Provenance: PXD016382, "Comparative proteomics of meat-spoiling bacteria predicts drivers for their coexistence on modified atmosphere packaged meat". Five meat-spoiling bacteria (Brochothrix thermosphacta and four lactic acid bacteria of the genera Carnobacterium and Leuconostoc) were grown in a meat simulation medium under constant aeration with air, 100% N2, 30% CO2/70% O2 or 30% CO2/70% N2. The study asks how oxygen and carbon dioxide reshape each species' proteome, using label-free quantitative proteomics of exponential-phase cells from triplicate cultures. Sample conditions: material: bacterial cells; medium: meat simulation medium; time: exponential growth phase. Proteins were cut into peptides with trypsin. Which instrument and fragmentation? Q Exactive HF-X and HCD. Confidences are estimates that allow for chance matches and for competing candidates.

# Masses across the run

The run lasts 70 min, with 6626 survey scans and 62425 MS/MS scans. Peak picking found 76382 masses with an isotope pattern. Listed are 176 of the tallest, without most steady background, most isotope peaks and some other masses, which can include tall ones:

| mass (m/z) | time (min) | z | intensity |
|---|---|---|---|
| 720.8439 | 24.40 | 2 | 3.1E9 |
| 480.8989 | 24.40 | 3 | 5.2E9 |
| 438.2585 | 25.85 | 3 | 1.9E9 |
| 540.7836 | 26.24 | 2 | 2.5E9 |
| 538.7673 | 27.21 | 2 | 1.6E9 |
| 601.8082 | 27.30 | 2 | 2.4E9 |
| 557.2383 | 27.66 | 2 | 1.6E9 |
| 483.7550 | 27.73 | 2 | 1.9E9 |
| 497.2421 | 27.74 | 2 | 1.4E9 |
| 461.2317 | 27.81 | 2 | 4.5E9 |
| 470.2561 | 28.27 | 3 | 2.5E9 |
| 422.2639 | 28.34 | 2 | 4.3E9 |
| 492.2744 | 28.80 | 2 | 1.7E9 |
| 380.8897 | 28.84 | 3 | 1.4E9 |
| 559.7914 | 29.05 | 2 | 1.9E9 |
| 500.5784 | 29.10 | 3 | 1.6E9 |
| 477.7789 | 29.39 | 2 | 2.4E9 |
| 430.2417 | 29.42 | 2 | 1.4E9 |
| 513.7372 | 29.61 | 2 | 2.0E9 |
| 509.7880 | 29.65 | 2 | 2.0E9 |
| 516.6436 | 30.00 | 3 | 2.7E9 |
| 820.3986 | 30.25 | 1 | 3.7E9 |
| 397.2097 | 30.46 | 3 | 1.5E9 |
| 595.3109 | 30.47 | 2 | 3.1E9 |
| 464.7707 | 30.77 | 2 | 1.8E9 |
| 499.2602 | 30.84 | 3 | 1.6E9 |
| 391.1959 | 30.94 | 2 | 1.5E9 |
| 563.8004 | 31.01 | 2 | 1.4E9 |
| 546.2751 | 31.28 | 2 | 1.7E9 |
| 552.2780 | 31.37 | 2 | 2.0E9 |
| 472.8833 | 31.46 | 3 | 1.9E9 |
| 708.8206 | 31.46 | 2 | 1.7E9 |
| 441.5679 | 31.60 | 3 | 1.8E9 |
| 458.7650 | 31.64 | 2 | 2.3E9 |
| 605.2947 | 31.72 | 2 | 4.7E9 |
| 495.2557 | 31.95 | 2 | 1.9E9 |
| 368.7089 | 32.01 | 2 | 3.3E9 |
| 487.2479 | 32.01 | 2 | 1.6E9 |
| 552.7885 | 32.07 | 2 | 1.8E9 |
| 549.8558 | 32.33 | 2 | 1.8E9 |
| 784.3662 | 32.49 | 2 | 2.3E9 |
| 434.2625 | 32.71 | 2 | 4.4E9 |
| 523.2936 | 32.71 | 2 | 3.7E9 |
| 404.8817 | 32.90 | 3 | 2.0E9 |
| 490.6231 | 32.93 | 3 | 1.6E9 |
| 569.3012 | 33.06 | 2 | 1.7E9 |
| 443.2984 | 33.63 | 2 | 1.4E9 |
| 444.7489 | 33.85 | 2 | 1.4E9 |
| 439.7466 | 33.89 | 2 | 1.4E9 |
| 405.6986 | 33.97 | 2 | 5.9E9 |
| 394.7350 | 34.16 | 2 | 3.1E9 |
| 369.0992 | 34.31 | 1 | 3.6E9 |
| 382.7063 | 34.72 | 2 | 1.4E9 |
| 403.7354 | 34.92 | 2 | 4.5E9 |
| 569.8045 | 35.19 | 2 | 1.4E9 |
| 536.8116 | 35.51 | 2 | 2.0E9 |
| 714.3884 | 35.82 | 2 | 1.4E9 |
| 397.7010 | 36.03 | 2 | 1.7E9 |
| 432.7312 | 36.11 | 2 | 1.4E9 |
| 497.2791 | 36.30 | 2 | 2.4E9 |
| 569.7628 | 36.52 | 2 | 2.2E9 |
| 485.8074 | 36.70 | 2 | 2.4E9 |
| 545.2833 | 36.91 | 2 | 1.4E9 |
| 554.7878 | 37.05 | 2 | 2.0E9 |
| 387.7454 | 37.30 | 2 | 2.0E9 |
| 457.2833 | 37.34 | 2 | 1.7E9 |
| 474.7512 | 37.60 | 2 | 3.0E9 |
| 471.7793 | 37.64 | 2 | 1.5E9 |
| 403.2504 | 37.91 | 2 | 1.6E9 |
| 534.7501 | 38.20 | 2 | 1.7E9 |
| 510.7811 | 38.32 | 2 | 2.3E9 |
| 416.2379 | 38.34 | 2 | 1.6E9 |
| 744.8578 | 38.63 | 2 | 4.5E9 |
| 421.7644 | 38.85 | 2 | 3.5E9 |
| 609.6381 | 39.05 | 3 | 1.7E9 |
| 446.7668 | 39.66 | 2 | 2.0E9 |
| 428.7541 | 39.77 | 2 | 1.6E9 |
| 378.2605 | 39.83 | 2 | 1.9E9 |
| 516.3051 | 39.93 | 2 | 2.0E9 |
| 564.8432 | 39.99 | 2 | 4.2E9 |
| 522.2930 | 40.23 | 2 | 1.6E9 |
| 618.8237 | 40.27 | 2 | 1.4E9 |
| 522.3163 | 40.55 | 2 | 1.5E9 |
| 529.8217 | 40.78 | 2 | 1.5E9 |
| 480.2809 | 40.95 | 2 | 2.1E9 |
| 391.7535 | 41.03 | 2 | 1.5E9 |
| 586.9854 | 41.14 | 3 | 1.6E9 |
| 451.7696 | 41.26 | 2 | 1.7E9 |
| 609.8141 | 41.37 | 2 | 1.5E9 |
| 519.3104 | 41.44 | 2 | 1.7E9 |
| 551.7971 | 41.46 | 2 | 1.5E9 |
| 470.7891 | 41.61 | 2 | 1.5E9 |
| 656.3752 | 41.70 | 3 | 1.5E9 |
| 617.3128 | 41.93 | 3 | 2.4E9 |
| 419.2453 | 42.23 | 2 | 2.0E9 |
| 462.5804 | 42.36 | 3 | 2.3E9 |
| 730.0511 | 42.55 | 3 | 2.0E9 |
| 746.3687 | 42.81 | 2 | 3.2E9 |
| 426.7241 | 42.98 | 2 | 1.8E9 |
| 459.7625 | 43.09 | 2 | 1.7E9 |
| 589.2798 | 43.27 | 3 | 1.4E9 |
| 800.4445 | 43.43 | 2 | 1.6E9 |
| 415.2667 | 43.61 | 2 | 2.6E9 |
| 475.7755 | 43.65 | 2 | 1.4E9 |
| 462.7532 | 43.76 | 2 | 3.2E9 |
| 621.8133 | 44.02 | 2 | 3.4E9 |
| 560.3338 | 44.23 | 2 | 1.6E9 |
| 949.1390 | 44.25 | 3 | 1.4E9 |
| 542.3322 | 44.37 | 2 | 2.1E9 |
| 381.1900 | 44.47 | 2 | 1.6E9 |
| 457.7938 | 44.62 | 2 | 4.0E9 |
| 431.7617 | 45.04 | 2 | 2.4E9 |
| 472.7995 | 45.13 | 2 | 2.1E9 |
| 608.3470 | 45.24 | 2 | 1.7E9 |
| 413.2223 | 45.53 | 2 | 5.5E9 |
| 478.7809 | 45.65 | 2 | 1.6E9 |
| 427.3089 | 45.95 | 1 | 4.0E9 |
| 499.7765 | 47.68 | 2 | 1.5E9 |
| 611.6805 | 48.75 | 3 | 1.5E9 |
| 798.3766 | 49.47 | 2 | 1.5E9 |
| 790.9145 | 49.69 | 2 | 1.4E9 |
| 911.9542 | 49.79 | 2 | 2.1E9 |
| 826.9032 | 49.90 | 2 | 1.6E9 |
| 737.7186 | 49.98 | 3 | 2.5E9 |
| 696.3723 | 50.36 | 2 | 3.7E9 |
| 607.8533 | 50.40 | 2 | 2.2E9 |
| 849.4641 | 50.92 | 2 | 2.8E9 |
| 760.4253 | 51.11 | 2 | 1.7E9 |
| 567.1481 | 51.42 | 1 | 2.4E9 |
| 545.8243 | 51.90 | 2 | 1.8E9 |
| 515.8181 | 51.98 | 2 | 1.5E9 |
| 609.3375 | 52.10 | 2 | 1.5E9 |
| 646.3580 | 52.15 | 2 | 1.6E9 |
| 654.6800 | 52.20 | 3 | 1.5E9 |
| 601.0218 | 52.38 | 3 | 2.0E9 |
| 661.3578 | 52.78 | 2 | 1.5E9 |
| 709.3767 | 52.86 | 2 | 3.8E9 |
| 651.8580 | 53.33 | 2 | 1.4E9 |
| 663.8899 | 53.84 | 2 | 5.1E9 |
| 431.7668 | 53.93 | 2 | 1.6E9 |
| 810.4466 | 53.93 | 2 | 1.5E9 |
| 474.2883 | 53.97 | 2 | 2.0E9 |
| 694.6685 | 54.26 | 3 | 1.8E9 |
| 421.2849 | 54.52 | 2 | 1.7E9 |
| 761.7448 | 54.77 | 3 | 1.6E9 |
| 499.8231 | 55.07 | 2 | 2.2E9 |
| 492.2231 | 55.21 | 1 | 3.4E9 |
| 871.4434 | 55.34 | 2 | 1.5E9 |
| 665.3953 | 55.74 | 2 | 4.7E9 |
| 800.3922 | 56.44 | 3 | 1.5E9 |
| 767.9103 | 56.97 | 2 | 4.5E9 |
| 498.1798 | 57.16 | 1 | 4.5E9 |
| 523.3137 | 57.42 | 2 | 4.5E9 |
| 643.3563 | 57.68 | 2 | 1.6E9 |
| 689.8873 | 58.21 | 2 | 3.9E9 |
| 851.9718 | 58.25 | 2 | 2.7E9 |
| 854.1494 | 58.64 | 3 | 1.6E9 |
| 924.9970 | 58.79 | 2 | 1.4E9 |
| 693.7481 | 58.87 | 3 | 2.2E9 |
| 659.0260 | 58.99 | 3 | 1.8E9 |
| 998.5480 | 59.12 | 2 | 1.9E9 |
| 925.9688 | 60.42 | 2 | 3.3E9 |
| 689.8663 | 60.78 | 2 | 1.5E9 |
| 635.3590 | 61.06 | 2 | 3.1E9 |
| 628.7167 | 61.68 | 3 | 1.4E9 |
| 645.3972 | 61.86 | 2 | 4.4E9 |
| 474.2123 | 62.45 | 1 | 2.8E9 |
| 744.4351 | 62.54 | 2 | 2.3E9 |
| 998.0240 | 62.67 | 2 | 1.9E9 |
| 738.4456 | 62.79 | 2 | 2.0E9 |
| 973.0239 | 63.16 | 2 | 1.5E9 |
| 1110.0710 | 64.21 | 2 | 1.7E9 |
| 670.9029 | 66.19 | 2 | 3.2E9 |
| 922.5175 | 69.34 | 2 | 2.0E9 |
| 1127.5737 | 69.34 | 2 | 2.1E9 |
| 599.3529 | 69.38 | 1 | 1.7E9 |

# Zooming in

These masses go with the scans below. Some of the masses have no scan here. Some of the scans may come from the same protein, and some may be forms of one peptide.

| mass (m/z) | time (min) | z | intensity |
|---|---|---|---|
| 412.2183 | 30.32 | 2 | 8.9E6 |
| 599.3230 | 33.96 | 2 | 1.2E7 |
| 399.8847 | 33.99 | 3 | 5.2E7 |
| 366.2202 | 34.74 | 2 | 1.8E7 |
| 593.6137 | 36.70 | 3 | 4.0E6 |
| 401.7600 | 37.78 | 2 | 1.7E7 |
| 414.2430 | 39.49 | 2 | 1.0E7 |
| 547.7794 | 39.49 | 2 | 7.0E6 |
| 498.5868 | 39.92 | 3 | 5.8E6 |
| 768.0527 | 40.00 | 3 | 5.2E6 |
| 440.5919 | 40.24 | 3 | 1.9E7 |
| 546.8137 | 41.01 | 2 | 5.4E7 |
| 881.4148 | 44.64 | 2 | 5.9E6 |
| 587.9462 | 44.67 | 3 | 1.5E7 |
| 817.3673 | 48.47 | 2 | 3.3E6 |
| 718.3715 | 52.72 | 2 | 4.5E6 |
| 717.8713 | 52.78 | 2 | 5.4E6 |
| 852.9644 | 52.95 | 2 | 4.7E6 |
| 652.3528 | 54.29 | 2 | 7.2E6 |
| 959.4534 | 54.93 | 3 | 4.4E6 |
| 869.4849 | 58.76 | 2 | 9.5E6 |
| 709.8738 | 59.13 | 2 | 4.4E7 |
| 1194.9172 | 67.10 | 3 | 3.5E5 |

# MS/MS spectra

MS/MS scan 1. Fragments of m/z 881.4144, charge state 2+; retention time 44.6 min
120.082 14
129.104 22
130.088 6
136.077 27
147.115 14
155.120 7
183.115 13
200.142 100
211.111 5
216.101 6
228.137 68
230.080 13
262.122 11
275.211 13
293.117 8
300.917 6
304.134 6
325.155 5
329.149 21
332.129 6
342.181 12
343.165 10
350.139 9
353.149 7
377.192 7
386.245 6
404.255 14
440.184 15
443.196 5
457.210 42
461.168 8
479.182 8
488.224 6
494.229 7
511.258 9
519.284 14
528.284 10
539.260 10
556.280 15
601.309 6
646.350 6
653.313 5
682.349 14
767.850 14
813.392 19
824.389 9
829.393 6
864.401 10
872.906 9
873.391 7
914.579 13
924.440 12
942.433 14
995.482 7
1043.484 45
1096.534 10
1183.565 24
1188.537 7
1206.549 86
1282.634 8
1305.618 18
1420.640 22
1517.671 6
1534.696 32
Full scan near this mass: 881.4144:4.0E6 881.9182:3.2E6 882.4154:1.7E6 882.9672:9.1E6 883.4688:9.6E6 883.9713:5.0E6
Assignments: y(1) +K 147.12, y(2) +K 275.21, y(3) +E 404.26, y(4) +D 519.28, y(5) +Y 682.35, y(6) +M 813.39, y(7) +E 942.43, y(8) +T 1043.48, y(9) +Y 1206.55, y(10) +V 1305.62, y(10)^2 653.31, y(11) +D 1420.64, y(12) +N 1534.70, y(12)^2 767.85, y(13)^2 +L 824.39, b(2) +NL 228.14, b(3) +N 342.18, b(4) +D 457.21, b(5) +V 556.28, y(1)-18 129.10, y(1)-17 130.09, y(3)-18 386.25, y(9)-18 1188.54, y(12)-17 1517.67, b(2)-17 211.11, b(3)-17 325.16, b(4)-17 440.18, a(2) 200.14, a(5) 528.28, p-17^2 872.91, internal ND 230.08, internal NDV 329.15, internal LND 343.17, Y immonium 136.08
Likeliest peptide: NLNDVYTEMYDEKK
Probability: 99%

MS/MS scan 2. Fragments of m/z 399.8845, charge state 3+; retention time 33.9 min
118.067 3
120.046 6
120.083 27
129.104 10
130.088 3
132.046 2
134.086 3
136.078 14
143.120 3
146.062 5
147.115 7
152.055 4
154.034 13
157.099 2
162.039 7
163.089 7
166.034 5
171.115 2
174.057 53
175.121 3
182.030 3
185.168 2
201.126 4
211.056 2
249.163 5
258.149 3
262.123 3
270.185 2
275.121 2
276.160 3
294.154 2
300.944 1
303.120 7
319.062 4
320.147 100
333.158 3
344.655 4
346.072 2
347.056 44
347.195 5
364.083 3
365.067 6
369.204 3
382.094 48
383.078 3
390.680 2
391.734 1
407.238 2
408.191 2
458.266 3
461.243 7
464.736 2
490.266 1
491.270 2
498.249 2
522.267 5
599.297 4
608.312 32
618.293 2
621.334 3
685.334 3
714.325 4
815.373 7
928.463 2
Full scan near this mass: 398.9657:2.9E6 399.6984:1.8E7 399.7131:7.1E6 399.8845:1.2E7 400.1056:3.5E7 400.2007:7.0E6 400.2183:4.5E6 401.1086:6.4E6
Assignments: y(1) +R 175.12, y(3) +GH 369.20, y(4) +E 498.25, y(5) +T 599.30, y(6) +D 714.33, y(7) +T 815.37, y(7)^2 408.19, y(8) +L 928.46, y(8)^2 464.74, b(2) +IG 171.12, b(3) +V 270.19, a(2) 143.12
Likeliest peptide: IGVLTDTEGHR
Probability: 90%

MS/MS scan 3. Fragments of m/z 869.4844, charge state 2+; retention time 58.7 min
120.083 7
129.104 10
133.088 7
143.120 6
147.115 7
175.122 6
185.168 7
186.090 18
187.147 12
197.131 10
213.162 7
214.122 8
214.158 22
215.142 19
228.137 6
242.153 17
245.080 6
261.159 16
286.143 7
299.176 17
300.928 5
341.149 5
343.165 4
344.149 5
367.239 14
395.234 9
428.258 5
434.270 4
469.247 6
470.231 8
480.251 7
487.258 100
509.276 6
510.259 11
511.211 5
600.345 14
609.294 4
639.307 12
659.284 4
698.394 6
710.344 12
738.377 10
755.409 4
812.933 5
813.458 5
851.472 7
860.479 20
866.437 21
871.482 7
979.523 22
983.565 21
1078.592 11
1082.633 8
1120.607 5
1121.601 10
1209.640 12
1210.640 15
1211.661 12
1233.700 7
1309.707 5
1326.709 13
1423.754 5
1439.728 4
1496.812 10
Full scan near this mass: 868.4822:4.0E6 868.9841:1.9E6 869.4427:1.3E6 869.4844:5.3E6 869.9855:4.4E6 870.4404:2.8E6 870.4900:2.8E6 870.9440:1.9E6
Assignments: y(1) +K 147.12, y(2) +N 261.16, y(4) +PE 487.26, y(5) +L 600.35, y(7) +NV 813.46, y(9) +IG 983.57, y(10) +V 1082.63, y(12) +DE 1326.71, y(14) +GI 1496.81, b(2) +QL 242.15, b(3) +G 299.18, b(7) 755.41, y(1)-18 129.10, y(4)-18 469.25, y(4)-17 470.23, b(4)-17 395.23, b(5)-18 509.28, b(5)-17 510.26, b(6)-17 639.31, b(7)-17 738.38, b(11)-18 1120.61, b(11)-17 1121.60, b(12)-18 1233.70, a(2) 214.16, p-18^2 860.48, internal VI-28 185.17, internal VI 213.16, internal NV 214.12, internal DE 245.08, internal GID 286.14, internal PEN 341.15, internal DEV 344.15
Likeliest peptide: QLGIDEVIGNVLPENK
Probability: 99%

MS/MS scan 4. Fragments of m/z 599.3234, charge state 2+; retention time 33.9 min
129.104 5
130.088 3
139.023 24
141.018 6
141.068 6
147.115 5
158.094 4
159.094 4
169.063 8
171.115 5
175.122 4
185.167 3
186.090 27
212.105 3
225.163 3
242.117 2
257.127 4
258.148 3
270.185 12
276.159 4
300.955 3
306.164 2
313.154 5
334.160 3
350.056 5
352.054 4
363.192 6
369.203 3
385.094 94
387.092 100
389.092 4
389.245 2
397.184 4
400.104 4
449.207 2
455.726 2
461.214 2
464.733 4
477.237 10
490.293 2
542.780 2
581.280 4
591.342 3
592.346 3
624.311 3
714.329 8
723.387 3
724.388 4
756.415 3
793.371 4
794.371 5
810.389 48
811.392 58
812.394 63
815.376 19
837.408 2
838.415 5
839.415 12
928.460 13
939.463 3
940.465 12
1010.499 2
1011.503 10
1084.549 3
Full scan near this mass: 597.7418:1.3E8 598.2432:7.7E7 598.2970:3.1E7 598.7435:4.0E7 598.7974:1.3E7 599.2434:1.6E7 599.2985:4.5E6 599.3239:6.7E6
The same neutral mass as scan 2, in a different charge state and at about the same time. Shared peaks include scan 2's b(2), b(3), y(1), y(3), y(6), y(7), y(8) and y(8)^2.
Assignments: y(1) +R 175.12, y(3) +GH 369.20, y(6) +DTE 714.33, y(7) +T 815.38, y(8) +L 928.46, y(8)^2 464.73, y(10) +GV 1084.55, y(10)^2 542.78, b(2) +IG 171.12, b(3) +V 270.19, y(1)-17 158.09, y(8)-18^2 455.73, y(9)-17 1010.50
Likeliest peptide: IGVLTDTEGHR
Probability: 90%
Probable co-eluting peptide: ANATDMTTIEK, 2+, precursor 597.80. Ions: y(1) 147.12, b(2) 186.09, b(3) 257.13, y(2) 276.16, y(3) 389.25, y(4) 490.29, y(5) 591.34, y(7) 837.41

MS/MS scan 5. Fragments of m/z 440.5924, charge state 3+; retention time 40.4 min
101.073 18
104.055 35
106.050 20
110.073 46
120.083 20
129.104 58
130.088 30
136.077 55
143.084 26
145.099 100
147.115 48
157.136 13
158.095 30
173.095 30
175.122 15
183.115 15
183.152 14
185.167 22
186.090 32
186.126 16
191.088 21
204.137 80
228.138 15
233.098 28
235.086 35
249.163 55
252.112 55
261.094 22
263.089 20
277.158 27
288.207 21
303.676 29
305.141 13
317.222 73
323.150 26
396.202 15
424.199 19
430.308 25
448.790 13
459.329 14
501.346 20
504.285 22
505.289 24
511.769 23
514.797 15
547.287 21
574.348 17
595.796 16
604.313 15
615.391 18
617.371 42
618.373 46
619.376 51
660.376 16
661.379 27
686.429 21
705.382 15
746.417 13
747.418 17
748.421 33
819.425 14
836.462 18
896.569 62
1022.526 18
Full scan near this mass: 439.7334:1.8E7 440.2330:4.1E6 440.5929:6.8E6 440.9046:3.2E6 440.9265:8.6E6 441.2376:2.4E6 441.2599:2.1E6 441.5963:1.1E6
Assignments: y(1) +K 147.12, y(2) +G 204.14, y(3) +L 317.22, y(4) +I 430.31, y(5) +A 501.35, y(6) +N 615.39, y(7) +A 686.43, y(9) +PL 896.57, y(9)^2 448.79, b(2) +TA 173.10, b(4) +NH 424.20, b(7) +PLA 705.38, b(8) +N 819.43, y(1)-18 129.10, y(1)-17 130.09, y(2)-18 186.13, a(2) 145.10, a(4) 396.20, internal ANH 323.15, H immonium 110.07
Likeliest peptide: TANHPLANAILGK
Probability: 99%

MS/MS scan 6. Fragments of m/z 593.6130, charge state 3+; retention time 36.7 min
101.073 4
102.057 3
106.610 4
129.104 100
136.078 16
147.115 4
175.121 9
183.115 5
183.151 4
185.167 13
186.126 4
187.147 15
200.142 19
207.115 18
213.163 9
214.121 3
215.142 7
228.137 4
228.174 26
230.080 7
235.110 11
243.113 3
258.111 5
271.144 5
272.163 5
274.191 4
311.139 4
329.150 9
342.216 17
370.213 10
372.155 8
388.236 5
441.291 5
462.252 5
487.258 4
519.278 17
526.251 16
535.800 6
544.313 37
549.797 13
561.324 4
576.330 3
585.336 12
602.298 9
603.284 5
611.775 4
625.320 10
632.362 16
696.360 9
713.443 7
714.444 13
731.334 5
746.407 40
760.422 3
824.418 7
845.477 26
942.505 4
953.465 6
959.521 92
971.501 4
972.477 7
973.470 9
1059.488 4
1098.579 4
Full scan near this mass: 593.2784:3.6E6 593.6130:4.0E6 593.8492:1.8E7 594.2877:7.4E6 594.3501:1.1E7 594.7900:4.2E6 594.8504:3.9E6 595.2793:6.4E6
Assignments: no assignments
Likeliest peptide: no reliable match

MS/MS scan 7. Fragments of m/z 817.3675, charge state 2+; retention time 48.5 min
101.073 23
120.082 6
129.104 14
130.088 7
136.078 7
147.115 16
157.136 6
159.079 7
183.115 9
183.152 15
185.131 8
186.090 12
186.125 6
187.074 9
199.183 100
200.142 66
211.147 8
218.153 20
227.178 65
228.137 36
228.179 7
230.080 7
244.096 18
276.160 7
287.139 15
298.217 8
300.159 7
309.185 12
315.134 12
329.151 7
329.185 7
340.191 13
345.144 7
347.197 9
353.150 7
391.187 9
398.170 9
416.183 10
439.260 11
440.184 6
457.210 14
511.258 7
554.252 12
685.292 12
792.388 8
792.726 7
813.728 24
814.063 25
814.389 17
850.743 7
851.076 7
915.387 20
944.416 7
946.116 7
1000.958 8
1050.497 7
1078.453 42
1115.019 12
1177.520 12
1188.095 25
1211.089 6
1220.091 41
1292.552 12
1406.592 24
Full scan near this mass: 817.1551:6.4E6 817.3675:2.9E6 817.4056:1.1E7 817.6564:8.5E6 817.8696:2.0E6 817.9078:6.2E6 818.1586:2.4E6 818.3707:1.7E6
Against scan 1, this peptide measures about 128.09 Da lighter. Recurring here: that scan's b(2), b(4) and y(1). Shifted by that mass: scan 1's y(3) to 276.16 (y(2) here), y(4) to 391.19 (y(3) here), y(5) to 554.25 (y(4) here), y(6) to 685.29 (y(5) here), y(8) to 915.39 (y(7) here).
Assignments: y(1) +K 147.12, y(2) +E 276.16, y(3) +D 391.19, y(4) +Y 554.25, y(5) +M 685.29, y(7) +TE 915.39, y(8) +Y 1078.45, y(9) +V 1177.52, y(10) +D 1292.55, y(11) +N 1406.59, b(2) +NL 228.14, b(4) +ND 457.21, y(1)-18 129.10, y(1)-17 130.09, b(4)-17 440.18, a(2) 200.14, internal NDV 329.15, Y immonium 136.08
Likeliest peptide: NLNDVYTEMYDEK
Probability: 99%

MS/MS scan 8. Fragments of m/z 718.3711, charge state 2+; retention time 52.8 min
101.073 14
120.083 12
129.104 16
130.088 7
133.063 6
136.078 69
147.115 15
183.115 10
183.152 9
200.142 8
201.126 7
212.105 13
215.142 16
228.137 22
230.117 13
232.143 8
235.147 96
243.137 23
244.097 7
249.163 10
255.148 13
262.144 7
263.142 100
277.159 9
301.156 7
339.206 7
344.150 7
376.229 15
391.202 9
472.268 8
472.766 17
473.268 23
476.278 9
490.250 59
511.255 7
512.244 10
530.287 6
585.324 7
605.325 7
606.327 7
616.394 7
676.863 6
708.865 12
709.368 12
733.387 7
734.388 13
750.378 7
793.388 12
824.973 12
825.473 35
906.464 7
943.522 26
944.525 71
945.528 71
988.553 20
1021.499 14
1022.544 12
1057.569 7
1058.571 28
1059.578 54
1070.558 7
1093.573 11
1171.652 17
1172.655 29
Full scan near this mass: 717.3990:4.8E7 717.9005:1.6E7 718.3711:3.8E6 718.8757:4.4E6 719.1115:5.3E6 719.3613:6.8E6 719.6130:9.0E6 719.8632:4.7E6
Assignments: y(1) +K 147.12, y(7) 793.39, y(8) +I 906.46, y(9) +D 1021.50, y(9)^2 511.26, b(2) +QT 230.12, b(3) +A 301.16, y(1)-18 129.10, y(1)-17 130.09, b(2)-18 212.11, b(5)-17 512.24, a(1) 101.07, p-18^2 708.87, p-18^2+i 709.37
Likeliest peptide: QTALDILM(ox)ADAEK picked at isotope +1
Probability: 75%

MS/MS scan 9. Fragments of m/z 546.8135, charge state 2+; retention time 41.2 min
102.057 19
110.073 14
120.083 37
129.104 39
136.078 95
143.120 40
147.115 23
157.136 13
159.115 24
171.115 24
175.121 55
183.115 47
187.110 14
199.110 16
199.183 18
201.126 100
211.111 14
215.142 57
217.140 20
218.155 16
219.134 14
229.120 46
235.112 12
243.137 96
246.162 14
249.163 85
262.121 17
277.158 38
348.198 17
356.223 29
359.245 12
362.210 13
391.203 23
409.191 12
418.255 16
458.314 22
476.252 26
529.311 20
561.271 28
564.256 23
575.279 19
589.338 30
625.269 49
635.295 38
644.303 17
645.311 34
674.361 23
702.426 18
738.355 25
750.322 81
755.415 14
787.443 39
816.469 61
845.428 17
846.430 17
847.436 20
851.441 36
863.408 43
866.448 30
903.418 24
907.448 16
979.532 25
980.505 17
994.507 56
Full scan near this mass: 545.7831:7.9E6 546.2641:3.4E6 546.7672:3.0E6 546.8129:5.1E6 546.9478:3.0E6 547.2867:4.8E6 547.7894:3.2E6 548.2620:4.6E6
Assignments: y(1) +K 147.12, y(3) +SQ 362.21, y(4) +N 476.25, y(5) +I 589.34, y(6) +L 702.43, y(7) +N 816.47, y(8) +Y 979.53, b(2) +IY 277.16, b(3) +N 391.20, y(1)-18 129.10, a(2) 249.16, Y immonium 136.08
Likeliest peptide: IYNLINSQK
Probability: 99%

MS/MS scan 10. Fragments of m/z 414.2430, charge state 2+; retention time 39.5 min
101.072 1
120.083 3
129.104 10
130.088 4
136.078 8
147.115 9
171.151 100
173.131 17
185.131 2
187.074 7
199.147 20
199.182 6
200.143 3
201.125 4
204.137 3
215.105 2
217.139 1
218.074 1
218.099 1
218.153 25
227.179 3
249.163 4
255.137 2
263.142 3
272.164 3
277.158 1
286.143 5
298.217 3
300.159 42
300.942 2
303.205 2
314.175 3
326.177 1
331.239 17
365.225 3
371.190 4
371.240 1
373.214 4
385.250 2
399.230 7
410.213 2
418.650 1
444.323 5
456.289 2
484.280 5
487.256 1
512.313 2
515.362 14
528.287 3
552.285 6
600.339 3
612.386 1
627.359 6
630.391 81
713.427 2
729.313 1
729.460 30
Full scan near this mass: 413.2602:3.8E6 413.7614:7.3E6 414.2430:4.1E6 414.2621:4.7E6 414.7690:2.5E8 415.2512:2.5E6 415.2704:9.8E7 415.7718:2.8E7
Assignments: y(1) +K 147.12, y(2) +A 218.15, y(3) +F 365.23, y(4) +Y 528.29, y(5) +V 627.36, b(2) +TV 201.13, y(1)-18 129.10, y(1)-17 130.09, y(2)-18 200.14, a(2) 173.13, F immonium 120.08, Y immonium 136.08
Likeliest peptide: TVVYFAK
Probability: 98%
Probable co-eluting peptide: VVDALIAK, 2+, precursor 414.77. Ions: b(2) 199.15, b(3) 314.18, y(3) 331.24, y(4) 444.32, y(5) 515.36, y(6) 630.39, y(7) 729.46

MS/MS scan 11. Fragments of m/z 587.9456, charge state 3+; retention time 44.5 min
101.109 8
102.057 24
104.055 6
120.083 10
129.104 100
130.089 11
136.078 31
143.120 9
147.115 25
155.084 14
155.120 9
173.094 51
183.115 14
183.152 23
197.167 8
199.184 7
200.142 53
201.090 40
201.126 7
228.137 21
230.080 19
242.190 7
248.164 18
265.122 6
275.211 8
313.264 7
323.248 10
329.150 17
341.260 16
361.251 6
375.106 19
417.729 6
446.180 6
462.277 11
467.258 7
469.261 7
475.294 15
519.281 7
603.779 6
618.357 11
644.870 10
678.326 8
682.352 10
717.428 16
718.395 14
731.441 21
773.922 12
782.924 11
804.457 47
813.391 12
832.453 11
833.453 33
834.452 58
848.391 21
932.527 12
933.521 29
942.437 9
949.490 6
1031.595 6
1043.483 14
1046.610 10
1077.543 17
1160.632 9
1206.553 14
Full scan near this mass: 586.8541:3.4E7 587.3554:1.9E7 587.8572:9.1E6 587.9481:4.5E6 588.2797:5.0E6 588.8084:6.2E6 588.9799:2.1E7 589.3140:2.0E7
The same neutral mass as scan 1, at another charge and at about the same time. The peaks in common include that scan's y(1), y(2), y(4), y(5), y(6), y(7), y(8) and y(9).
Assignments: y(1) +K 147.12, y(2) +K 275.21, y(4) +DE 519.28, y(5) +Y 682.35, y(6) +M 813.39, y(7) +E 942.44, y(8) +T 1043.48, y(9) +Y 1206.55, y(9)^2 603.78, b(2) +NL 228.14, y(1)-18 129.10, y(1)-17 130.09, a(2) 200.14, internal NDV 329.15, K immonium 101.11, E immonium 102.06, M immonium 104.06, Y immonium 136.08
Likeliest peptide: NLNDVYTEMYDEKK
Probability: 99%

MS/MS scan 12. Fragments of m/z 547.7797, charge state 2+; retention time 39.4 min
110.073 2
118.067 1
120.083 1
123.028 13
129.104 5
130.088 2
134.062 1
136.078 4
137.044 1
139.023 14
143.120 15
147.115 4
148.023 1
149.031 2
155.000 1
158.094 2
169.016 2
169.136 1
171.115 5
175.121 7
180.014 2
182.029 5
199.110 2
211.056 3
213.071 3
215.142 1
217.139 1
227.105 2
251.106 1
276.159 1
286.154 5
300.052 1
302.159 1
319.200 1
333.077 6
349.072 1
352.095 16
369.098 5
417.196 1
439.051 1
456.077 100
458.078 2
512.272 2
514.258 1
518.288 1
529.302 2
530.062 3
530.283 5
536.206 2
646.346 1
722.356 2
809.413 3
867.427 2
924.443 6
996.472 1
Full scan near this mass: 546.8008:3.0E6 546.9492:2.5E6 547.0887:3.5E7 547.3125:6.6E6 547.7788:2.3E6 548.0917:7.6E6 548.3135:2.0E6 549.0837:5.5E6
Assignments: y(1) +K 147.12, y(2) +E 276.16, y(4) +EI 518.29, y(5) +Q 646.35, y(6) +Y 809.41, y(7) +D 924.44, b(2) +GL 171.12, y(1)-18 129.10, y(1)-17 130.09, a(2) 143.12, Y immonium 136.08
Likeliest peptide: GLDYQEIEK
Probability: 90%

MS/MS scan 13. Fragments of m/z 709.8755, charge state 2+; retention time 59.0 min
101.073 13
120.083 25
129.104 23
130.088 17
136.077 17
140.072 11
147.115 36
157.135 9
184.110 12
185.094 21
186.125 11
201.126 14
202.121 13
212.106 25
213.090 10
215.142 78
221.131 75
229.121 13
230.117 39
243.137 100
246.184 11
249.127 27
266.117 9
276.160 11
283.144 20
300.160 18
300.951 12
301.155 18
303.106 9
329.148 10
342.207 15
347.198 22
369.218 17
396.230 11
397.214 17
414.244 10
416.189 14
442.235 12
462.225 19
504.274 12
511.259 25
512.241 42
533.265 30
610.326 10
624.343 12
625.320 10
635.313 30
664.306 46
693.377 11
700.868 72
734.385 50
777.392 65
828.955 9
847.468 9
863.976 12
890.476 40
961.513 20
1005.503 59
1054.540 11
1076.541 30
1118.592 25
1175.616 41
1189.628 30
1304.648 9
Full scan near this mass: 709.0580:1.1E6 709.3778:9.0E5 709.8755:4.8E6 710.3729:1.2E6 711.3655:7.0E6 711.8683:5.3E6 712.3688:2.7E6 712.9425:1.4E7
Assignments: y(1) +K 147.12, y(2) +E 276.16, y(3) +A 347.20, y(4) +D 462.23, y(5) +A 533.27, y(6) +M 664.31, y(7) +L 777.39, y(8) +I 890.48, y(9) +D 1005.50, y(10) +L 1118.59, y(11) +A 1189.63, b(2) +QT 230.12, b(3) +A 301.16, b(4) +L 414.24, y(1)-18 129.10, y(1)-17 130.09, b(2)-18 212.11, b(2)-17 213.09, b(3)-18 283.14, b(4)-18 396.23, b(4)-17 397.21, b(5)-18 511.26, b(5)-17 512.24, b(6)-18 624.34, b(10)-18 1054.54, a(1) 101.07, a(2) 202.12, p-18^2 700.87, internal LD-28 201.13, internal LD 229.12, internal ALD 300.16
Likeliest peptide: QTALDILMADAEK
Probability: 99%
Probable co-eluting peptide: IEVDNIVMEEVK, 2+, precursor 709.38. Ions: b(2) 243.14, y(2) 246.18, b(3) 342.21, y(4) 504.27, y(5) 635.31, y(6) 734.39, y(7) 847.47, y(8) 961.51, y(9) 1076.54, y(10) 1175.62

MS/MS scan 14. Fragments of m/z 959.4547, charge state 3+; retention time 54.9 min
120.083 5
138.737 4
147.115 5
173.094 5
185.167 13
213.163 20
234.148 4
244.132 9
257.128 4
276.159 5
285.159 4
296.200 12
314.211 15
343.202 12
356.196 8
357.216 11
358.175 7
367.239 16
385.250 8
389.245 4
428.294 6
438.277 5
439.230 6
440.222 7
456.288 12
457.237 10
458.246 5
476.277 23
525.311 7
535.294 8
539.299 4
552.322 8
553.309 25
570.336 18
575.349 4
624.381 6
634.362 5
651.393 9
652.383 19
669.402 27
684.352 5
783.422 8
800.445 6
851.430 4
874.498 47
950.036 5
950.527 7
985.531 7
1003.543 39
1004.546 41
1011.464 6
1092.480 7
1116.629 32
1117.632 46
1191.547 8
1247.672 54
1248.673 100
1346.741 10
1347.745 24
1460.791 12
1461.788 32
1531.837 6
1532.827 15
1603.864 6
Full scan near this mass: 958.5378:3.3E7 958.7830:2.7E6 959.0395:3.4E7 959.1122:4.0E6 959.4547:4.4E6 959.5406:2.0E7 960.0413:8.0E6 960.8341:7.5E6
Assignments: y(1) +K 147.12, y(2) +S 234.15, y(9) 1092.48, y(10) +V 1191.55, b(7) 851.43, b(8) +C(cam) 1011.46, F immonium 120.08
Likeliest peptide: QHLC(cam)LAQC(cam)PAFEEVVDTQM(ox)YGFSK picked at isotope +2
Probability: 55%

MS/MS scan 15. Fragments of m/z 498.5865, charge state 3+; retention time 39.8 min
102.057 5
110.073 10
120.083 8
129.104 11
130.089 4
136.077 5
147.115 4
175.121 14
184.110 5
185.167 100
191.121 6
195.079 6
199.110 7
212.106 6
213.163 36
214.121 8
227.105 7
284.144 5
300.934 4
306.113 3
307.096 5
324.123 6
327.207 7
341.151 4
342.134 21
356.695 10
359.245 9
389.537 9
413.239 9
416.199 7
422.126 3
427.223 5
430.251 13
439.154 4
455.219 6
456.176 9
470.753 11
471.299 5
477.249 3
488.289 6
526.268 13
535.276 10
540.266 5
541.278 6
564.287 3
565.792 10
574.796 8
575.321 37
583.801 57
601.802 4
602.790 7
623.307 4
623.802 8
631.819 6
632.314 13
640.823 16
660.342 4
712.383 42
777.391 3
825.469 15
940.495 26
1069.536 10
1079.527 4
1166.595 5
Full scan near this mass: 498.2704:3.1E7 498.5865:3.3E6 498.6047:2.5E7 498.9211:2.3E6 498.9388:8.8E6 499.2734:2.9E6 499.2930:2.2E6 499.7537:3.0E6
Assignments: no assignments
Likeliest peptide: no confident match

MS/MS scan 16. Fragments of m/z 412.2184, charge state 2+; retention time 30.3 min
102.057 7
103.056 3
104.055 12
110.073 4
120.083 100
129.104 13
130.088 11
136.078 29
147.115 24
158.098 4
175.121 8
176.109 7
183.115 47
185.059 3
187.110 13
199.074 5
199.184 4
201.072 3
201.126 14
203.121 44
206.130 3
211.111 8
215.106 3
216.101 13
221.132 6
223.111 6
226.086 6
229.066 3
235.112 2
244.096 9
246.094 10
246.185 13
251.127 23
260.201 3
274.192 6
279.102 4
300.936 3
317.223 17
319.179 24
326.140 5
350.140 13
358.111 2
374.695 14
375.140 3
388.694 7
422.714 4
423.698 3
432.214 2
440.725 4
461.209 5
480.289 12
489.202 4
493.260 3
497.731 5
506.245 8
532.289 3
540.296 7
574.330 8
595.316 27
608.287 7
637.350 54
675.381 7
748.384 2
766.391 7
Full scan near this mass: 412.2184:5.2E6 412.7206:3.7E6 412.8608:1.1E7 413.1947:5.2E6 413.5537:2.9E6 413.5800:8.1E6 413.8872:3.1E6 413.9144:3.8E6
Assignments: y(1) +K 147.12, y(2) +V 246.19, y(3) +A 317.22, y(4) +Y 480.29, y(5) +D 595.32, y(1)-18 129.10, y(1)-17 130.09, b(2)-18 211.11, b(3)-18 326.14, b(4)-18 489.20, a(1) 102.06, a(2) 201.13, internal DYA 350.14, Y immonium 136.08
Likeliest peptide: EVDYAVK
Probability: 99%

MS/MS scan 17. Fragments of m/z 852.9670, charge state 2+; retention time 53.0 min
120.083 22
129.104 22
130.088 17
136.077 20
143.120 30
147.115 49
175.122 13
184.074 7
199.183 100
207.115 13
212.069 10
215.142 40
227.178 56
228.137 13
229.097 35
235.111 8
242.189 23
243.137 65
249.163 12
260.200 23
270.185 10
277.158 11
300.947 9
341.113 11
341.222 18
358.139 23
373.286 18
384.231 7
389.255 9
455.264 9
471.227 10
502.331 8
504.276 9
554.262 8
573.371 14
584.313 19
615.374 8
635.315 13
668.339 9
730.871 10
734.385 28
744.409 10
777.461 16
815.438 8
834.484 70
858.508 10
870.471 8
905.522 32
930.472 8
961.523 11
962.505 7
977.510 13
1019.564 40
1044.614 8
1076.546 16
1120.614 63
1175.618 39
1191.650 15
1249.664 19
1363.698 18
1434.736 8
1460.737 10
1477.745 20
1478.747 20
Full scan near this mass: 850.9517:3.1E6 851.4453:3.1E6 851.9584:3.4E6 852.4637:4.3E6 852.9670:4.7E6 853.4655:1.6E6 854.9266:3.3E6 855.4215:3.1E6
Assignments: y(1) +K 147.12, y(2) +I 260.20, y(3) +L 373.29, y(4) +E 502.33, y(5) +A 573.37, y(7) +GF 777.46, y(8) +G 834.48, y(9) +A 905.52, y(10) +N 1019.56, y(11) +T 1120.61, y(12) +E 1249.66, y(13) +N 1363.70, y(14) +N 1477.75, b(2) +II 227.18, b(3) +N 341.22, b(4) +N 455.26, b(5) +E 584.31, y(1)-18 129.10, y(1)-17 130.09, y(2)-18 242.19, y(14)-17^2 730.87, b(6)-17 668.34, a(2) 199.18, internal EL-28 215.14, internal IN 228.14, internal NN 229.10, internal EL 243.14, internal NNE 358.14, internal INNE 471.23, F immonium 120.08, y(14)+i 1478.75
Likeliest peptide: IINNETNAGGFAELIK picked at isotope +1
Probability: 99%

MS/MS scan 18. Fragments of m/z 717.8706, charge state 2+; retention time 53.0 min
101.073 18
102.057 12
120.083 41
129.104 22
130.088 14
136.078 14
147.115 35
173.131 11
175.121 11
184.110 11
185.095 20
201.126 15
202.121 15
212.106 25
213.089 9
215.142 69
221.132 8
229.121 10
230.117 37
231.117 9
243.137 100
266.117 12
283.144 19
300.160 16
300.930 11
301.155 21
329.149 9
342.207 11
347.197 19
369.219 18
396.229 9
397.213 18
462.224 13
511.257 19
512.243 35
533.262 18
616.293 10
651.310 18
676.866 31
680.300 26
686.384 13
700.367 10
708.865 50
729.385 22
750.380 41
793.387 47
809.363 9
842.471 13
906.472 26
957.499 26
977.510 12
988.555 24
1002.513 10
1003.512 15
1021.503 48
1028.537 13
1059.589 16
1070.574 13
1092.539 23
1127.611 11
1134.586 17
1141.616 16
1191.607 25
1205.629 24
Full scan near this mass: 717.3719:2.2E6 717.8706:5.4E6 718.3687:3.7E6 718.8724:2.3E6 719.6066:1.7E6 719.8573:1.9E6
Relative to scan 13, this peptide measures about 15.99 Da heavier. The peaks in common include scan 13's b(2), b(3), y(1), y(3), y(4) and y(5). Moved by the same mass: that scan's y(6) to 680.30, y(7) to 793.39, y(8) to 906.47, y(9) to 1021.50, y(10) to 1134.59.
Assignments: y(1) +K 147.12, y(3) +AE 347.20, y(4) +D 462.22, y(5) +A 533.26, y(6) +M(ox) 680.30, y(7) +L 793.39, y(8) +I 906.47, y(9) +D 1021.50, y(9)^2 511.26, y(10) +L 1134.59, y(11) +A 1205.63, b(2) +QT 230.12, b(3) +A 301.16, y(1)-18 129.10, y(1)-17 130.09, y(7)-64 729.39, y(8)-64 842.47, y(9)-64 957.50, b(2)-18 212.11, b(2)-17 213.09, b(3)-18 283.14, b(4)-18 396.23, b(4)-17 397.21, b(5)-17 512.24, a(1) 101.07, a(2) 202.12, p-18^2 708.87, internal LD-28 201.13, internal LD 229.12, internal ALD 300.16, internal LDI 342.21, E immonium 102.06
Likeliest peptide: QTALDILM(ox)ADAEK
Probability: 99%

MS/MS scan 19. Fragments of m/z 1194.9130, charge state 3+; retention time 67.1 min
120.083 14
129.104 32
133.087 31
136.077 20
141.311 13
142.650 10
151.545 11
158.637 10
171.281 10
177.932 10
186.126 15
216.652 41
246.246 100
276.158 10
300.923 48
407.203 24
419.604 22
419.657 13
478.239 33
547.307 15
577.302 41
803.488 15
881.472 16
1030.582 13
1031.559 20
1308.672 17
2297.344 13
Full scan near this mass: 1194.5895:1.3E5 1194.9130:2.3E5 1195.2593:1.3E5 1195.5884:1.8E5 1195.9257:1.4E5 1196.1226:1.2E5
Assignments: y(2) +EK 276.16, y(3) +M 407.20, y(4) +A 478.24, y(5) +V 577.30, y(7) +LI 803.49, b(2) +GK 186.13, y(1)-18 129.10, b(3)-18^2 133.09, F immonium 120.08, Y immonium 136.08
Likeliest peptide: GKPSVTDFYFDEIDEATTEQN(deam)YIDLIVAMEK
Probability: 35%
Next best: GKPSVTDFYFDEIDEATTEQNYIDLIVAMEK picked at isotope +1 (confidence 15%); GKPSVTDFYFDEIDEATTEQ(deam)NYIDLIVAMEK (confidence 10%)
The 1 Da shift has two readings: isotope or deamidation.

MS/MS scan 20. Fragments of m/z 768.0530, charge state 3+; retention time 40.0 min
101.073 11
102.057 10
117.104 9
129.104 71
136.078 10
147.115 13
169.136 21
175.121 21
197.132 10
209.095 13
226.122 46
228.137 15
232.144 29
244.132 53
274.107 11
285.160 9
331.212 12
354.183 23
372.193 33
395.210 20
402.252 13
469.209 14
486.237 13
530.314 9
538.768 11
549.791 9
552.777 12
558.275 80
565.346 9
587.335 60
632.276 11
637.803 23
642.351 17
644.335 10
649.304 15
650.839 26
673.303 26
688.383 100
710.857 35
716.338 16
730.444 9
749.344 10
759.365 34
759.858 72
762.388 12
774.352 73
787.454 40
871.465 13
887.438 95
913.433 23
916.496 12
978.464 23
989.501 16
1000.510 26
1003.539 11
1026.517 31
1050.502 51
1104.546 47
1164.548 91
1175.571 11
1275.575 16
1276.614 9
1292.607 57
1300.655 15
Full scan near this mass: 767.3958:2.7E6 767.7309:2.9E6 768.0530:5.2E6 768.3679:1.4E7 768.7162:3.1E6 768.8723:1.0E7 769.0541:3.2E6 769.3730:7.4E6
Assignments: y(1) +R 175.12, y(2) +G 232.14, y(3) +V 331.21, y(4) +A 402.25, y(5) +Q 530.31, y(6) +G 587.34, y(7) +T 688.38, y(8) +V 787.45, y(9) +E 916.50, y(10) +S 1003.54, y(12) +GD 1175.57, b(8) 913.43, b(9) +I 1026.52, b(14)-18^2 749.34, internal AVG 228.14, internal TGD 274.11, Q immonium 101.07, E immonium 102.06
Likeliest peptide: SQNIHTTMITGDSEVTGQAVGR
Probability: 99%
Probable co-eluting peptide: DKQNYLTDYGYR, 2+, precursor 768.37. Ions: b(2) 244.13, b(3) 372.19, y(3) 395.21, b(4) 486.24, y(4) 558.28, b(5) 649.30, y(5) 673.30, b(6) 762.39, y(6) 774.35, y(7) 887.44, b(8) 978.46, y(8) 1050.50, y(9) 1164.55, y(10) 1292.61

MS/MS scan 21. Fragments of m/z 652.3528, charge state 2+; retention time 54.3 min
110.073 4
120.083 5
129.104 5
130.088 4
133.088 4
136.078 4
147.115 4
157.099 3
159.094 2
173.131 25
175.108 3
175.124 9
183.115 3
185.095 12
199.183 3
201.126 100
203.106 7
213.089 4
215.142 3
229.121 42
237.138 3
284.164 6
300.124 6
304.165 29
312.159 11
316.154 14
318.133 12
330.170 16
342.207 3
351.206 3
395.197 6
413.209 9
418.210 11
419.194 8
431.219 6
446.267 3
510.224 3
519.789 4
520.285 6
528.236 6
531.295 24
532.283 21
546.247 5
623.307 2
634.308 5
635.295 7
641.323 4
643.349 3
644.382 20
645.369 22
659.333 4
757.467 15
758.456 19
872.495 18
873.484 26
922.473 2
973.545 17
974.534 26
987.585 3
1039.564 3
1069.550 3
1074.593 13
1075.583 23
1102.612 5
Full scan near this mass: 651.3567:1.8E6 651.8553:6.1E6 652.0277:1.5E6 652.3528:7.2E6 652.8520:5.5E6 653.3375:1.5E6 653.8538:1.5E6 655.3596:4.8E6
Assignments: no assignments
Likeliest peptide: none found

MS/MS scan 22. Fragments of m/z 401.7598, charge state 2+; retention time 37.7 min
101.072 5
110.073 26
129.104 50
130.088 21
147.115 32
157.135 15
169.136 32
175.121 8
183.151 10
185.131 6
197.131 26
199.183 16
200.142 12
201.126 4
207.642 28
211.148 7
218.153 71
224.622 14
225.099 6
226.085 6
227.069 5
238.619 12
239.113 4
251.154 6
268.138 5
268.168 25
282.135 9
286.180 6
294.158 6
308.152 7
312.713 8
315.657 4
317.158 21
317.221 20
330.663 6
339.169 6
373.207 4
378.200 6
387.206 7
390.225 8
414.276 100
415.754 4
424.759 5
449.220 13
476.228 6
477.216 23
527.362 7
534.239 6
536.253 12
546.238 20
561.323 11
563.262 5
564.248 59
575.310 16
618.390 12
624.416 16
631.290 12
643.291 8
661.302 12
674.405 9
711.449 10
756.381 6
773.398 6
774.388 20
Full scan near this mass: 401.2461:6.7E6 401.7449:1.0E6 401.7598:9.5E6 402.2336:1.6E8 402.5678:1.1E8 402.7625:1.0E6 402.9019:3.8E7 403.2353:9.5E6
Assignments: y(1) +K 147.12, y(5) 561.32, y(6) +L 674.41, b(5) 527.36, y(1)-17 130.09
Likeliest peptide: KLAITEK
Probability: 35%
Next best: ALKTLEK (confidence 25%); LAKTIEK (confidence 10%)
More than one sequence is compatible with the scan.

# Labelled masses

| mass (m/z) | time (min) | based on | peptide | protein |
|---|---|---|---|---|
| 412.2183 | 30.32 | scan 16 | EVDYAVK | YlaN family protein (A0AAW9JXJ4) |
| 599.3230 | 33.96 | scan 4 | IGVLTDTEGHR | YlaN family protein (A0AAW9JXJ4) |
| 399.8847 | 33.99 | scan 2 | IGVLTDTEGHR | YlaN family protein (A0AAW9JXJ4) |
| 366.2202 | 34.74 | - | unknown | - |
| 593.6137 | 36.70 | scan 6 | unknown | - |
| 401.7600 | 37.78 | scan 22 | KLAITEK (only a guess) | - |
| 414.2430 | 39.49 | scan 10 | TVVYFAK | Heavy metal translocating P-type ATPase (A0AAW9JYJ9) |
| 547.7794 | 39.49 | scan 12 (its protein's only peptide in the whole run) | GLDYQEIEK | DUF1398 domain-containing protein (A0AAW9K8K7) (rests on one peptide) |
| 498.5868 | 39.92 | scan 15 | unknown | - |
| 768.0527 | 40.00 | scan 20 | SQNIHTTMITGDSEVTGQAVGR | Heavy metal translocating P-type ATPase (A0AAW9JYJ9) |
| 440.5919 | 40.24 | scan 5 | TANHPLANAILGK | Heavy metal translocating P-type ATPase (A0AAW9JYJ9) |
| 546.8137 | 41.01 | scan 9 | IYNLINSQK | YlaN family protein (A0AAW9JXJ4) |
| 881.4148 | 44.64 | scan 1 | NLNDVYTEMYDEKK | YlaN family protein (A0AAW9JXJ4) |
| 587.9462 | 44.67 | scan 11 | NLNDVYTEMYDEKK | YlaN family protein (A0AAW9JXJ4) |
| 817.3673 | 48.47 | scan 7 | NLNDVYTEMYDEK | YlaN family protein (A0AAW9JXJ4) |
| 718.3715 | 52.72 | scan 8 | QTALDILM(ox)ADAEK picked at isotope +1 (uncertain) | YlaN family protein (A0AAW9JXJ4), if the peptide is right |
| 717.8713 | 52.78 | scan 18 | QTALDILM(ox)ADAEK | YlaN family protein (A0AAW9JXJ4) |
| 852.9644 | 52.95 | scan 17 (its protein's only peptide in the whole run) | IINNETNAGGFAELIK picked at isotope +1 | DUF1398 domain-containing protein (A0AAW9K8K7) (rests on one peptide) |
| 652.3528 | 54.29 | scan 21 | unknown | - |
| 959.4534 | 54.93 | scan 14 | QHLC(cam)LAQC(cam)PAFEEVVDTQM(ox)YGFSK picked at isotope +2 (uncertain) | YlaN family protein (A0AAW9JXJ4), if the peptide is right |
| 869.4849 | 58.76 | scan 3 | QLGIDEVIGNVLPENK | Heavy metal translocating P-type ATPase (A0AAW9JYJ9) |
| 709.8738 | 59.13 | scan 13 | QTALDILMADAEK | YlaN family protein (A0AAW9JXJ4) |
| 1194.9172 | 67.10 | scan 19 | GKPSVTDFYFDEIDEATTEQN(deam)YIDLIVAMEK (only a guess) | Heavy metal translocating P-type ATPase (A0AAW9JYJ9), if the peptide is right |

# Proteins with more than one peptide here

- Scans 1, 2, 4, 7, 9, 11, 13, 16 and 18: 6 peptides of YlaN family protein (RAK27_16795, A0AAW9JXJ4). These scans cover residues 8-29, 54-71 and 79-92 of its 95 residues. Scans 8 and 14 may belong here too.
- Scans 3, 5, 10 and 20: 4 peptides of Heavy metal translocating P-type ATPase (RAK27_07840, A0AAW9JYJ9). These scans cover residues 387-399, 455-461 and 488-525 of its 649 residues. Scan 19 may belong here too.
- Scans 12 and 17: 2 peptides of DUF1398 domain-containing protein (RAK27_14215, A0AAW9K8K7). These scans cover residues 2-26 of its 130 residues.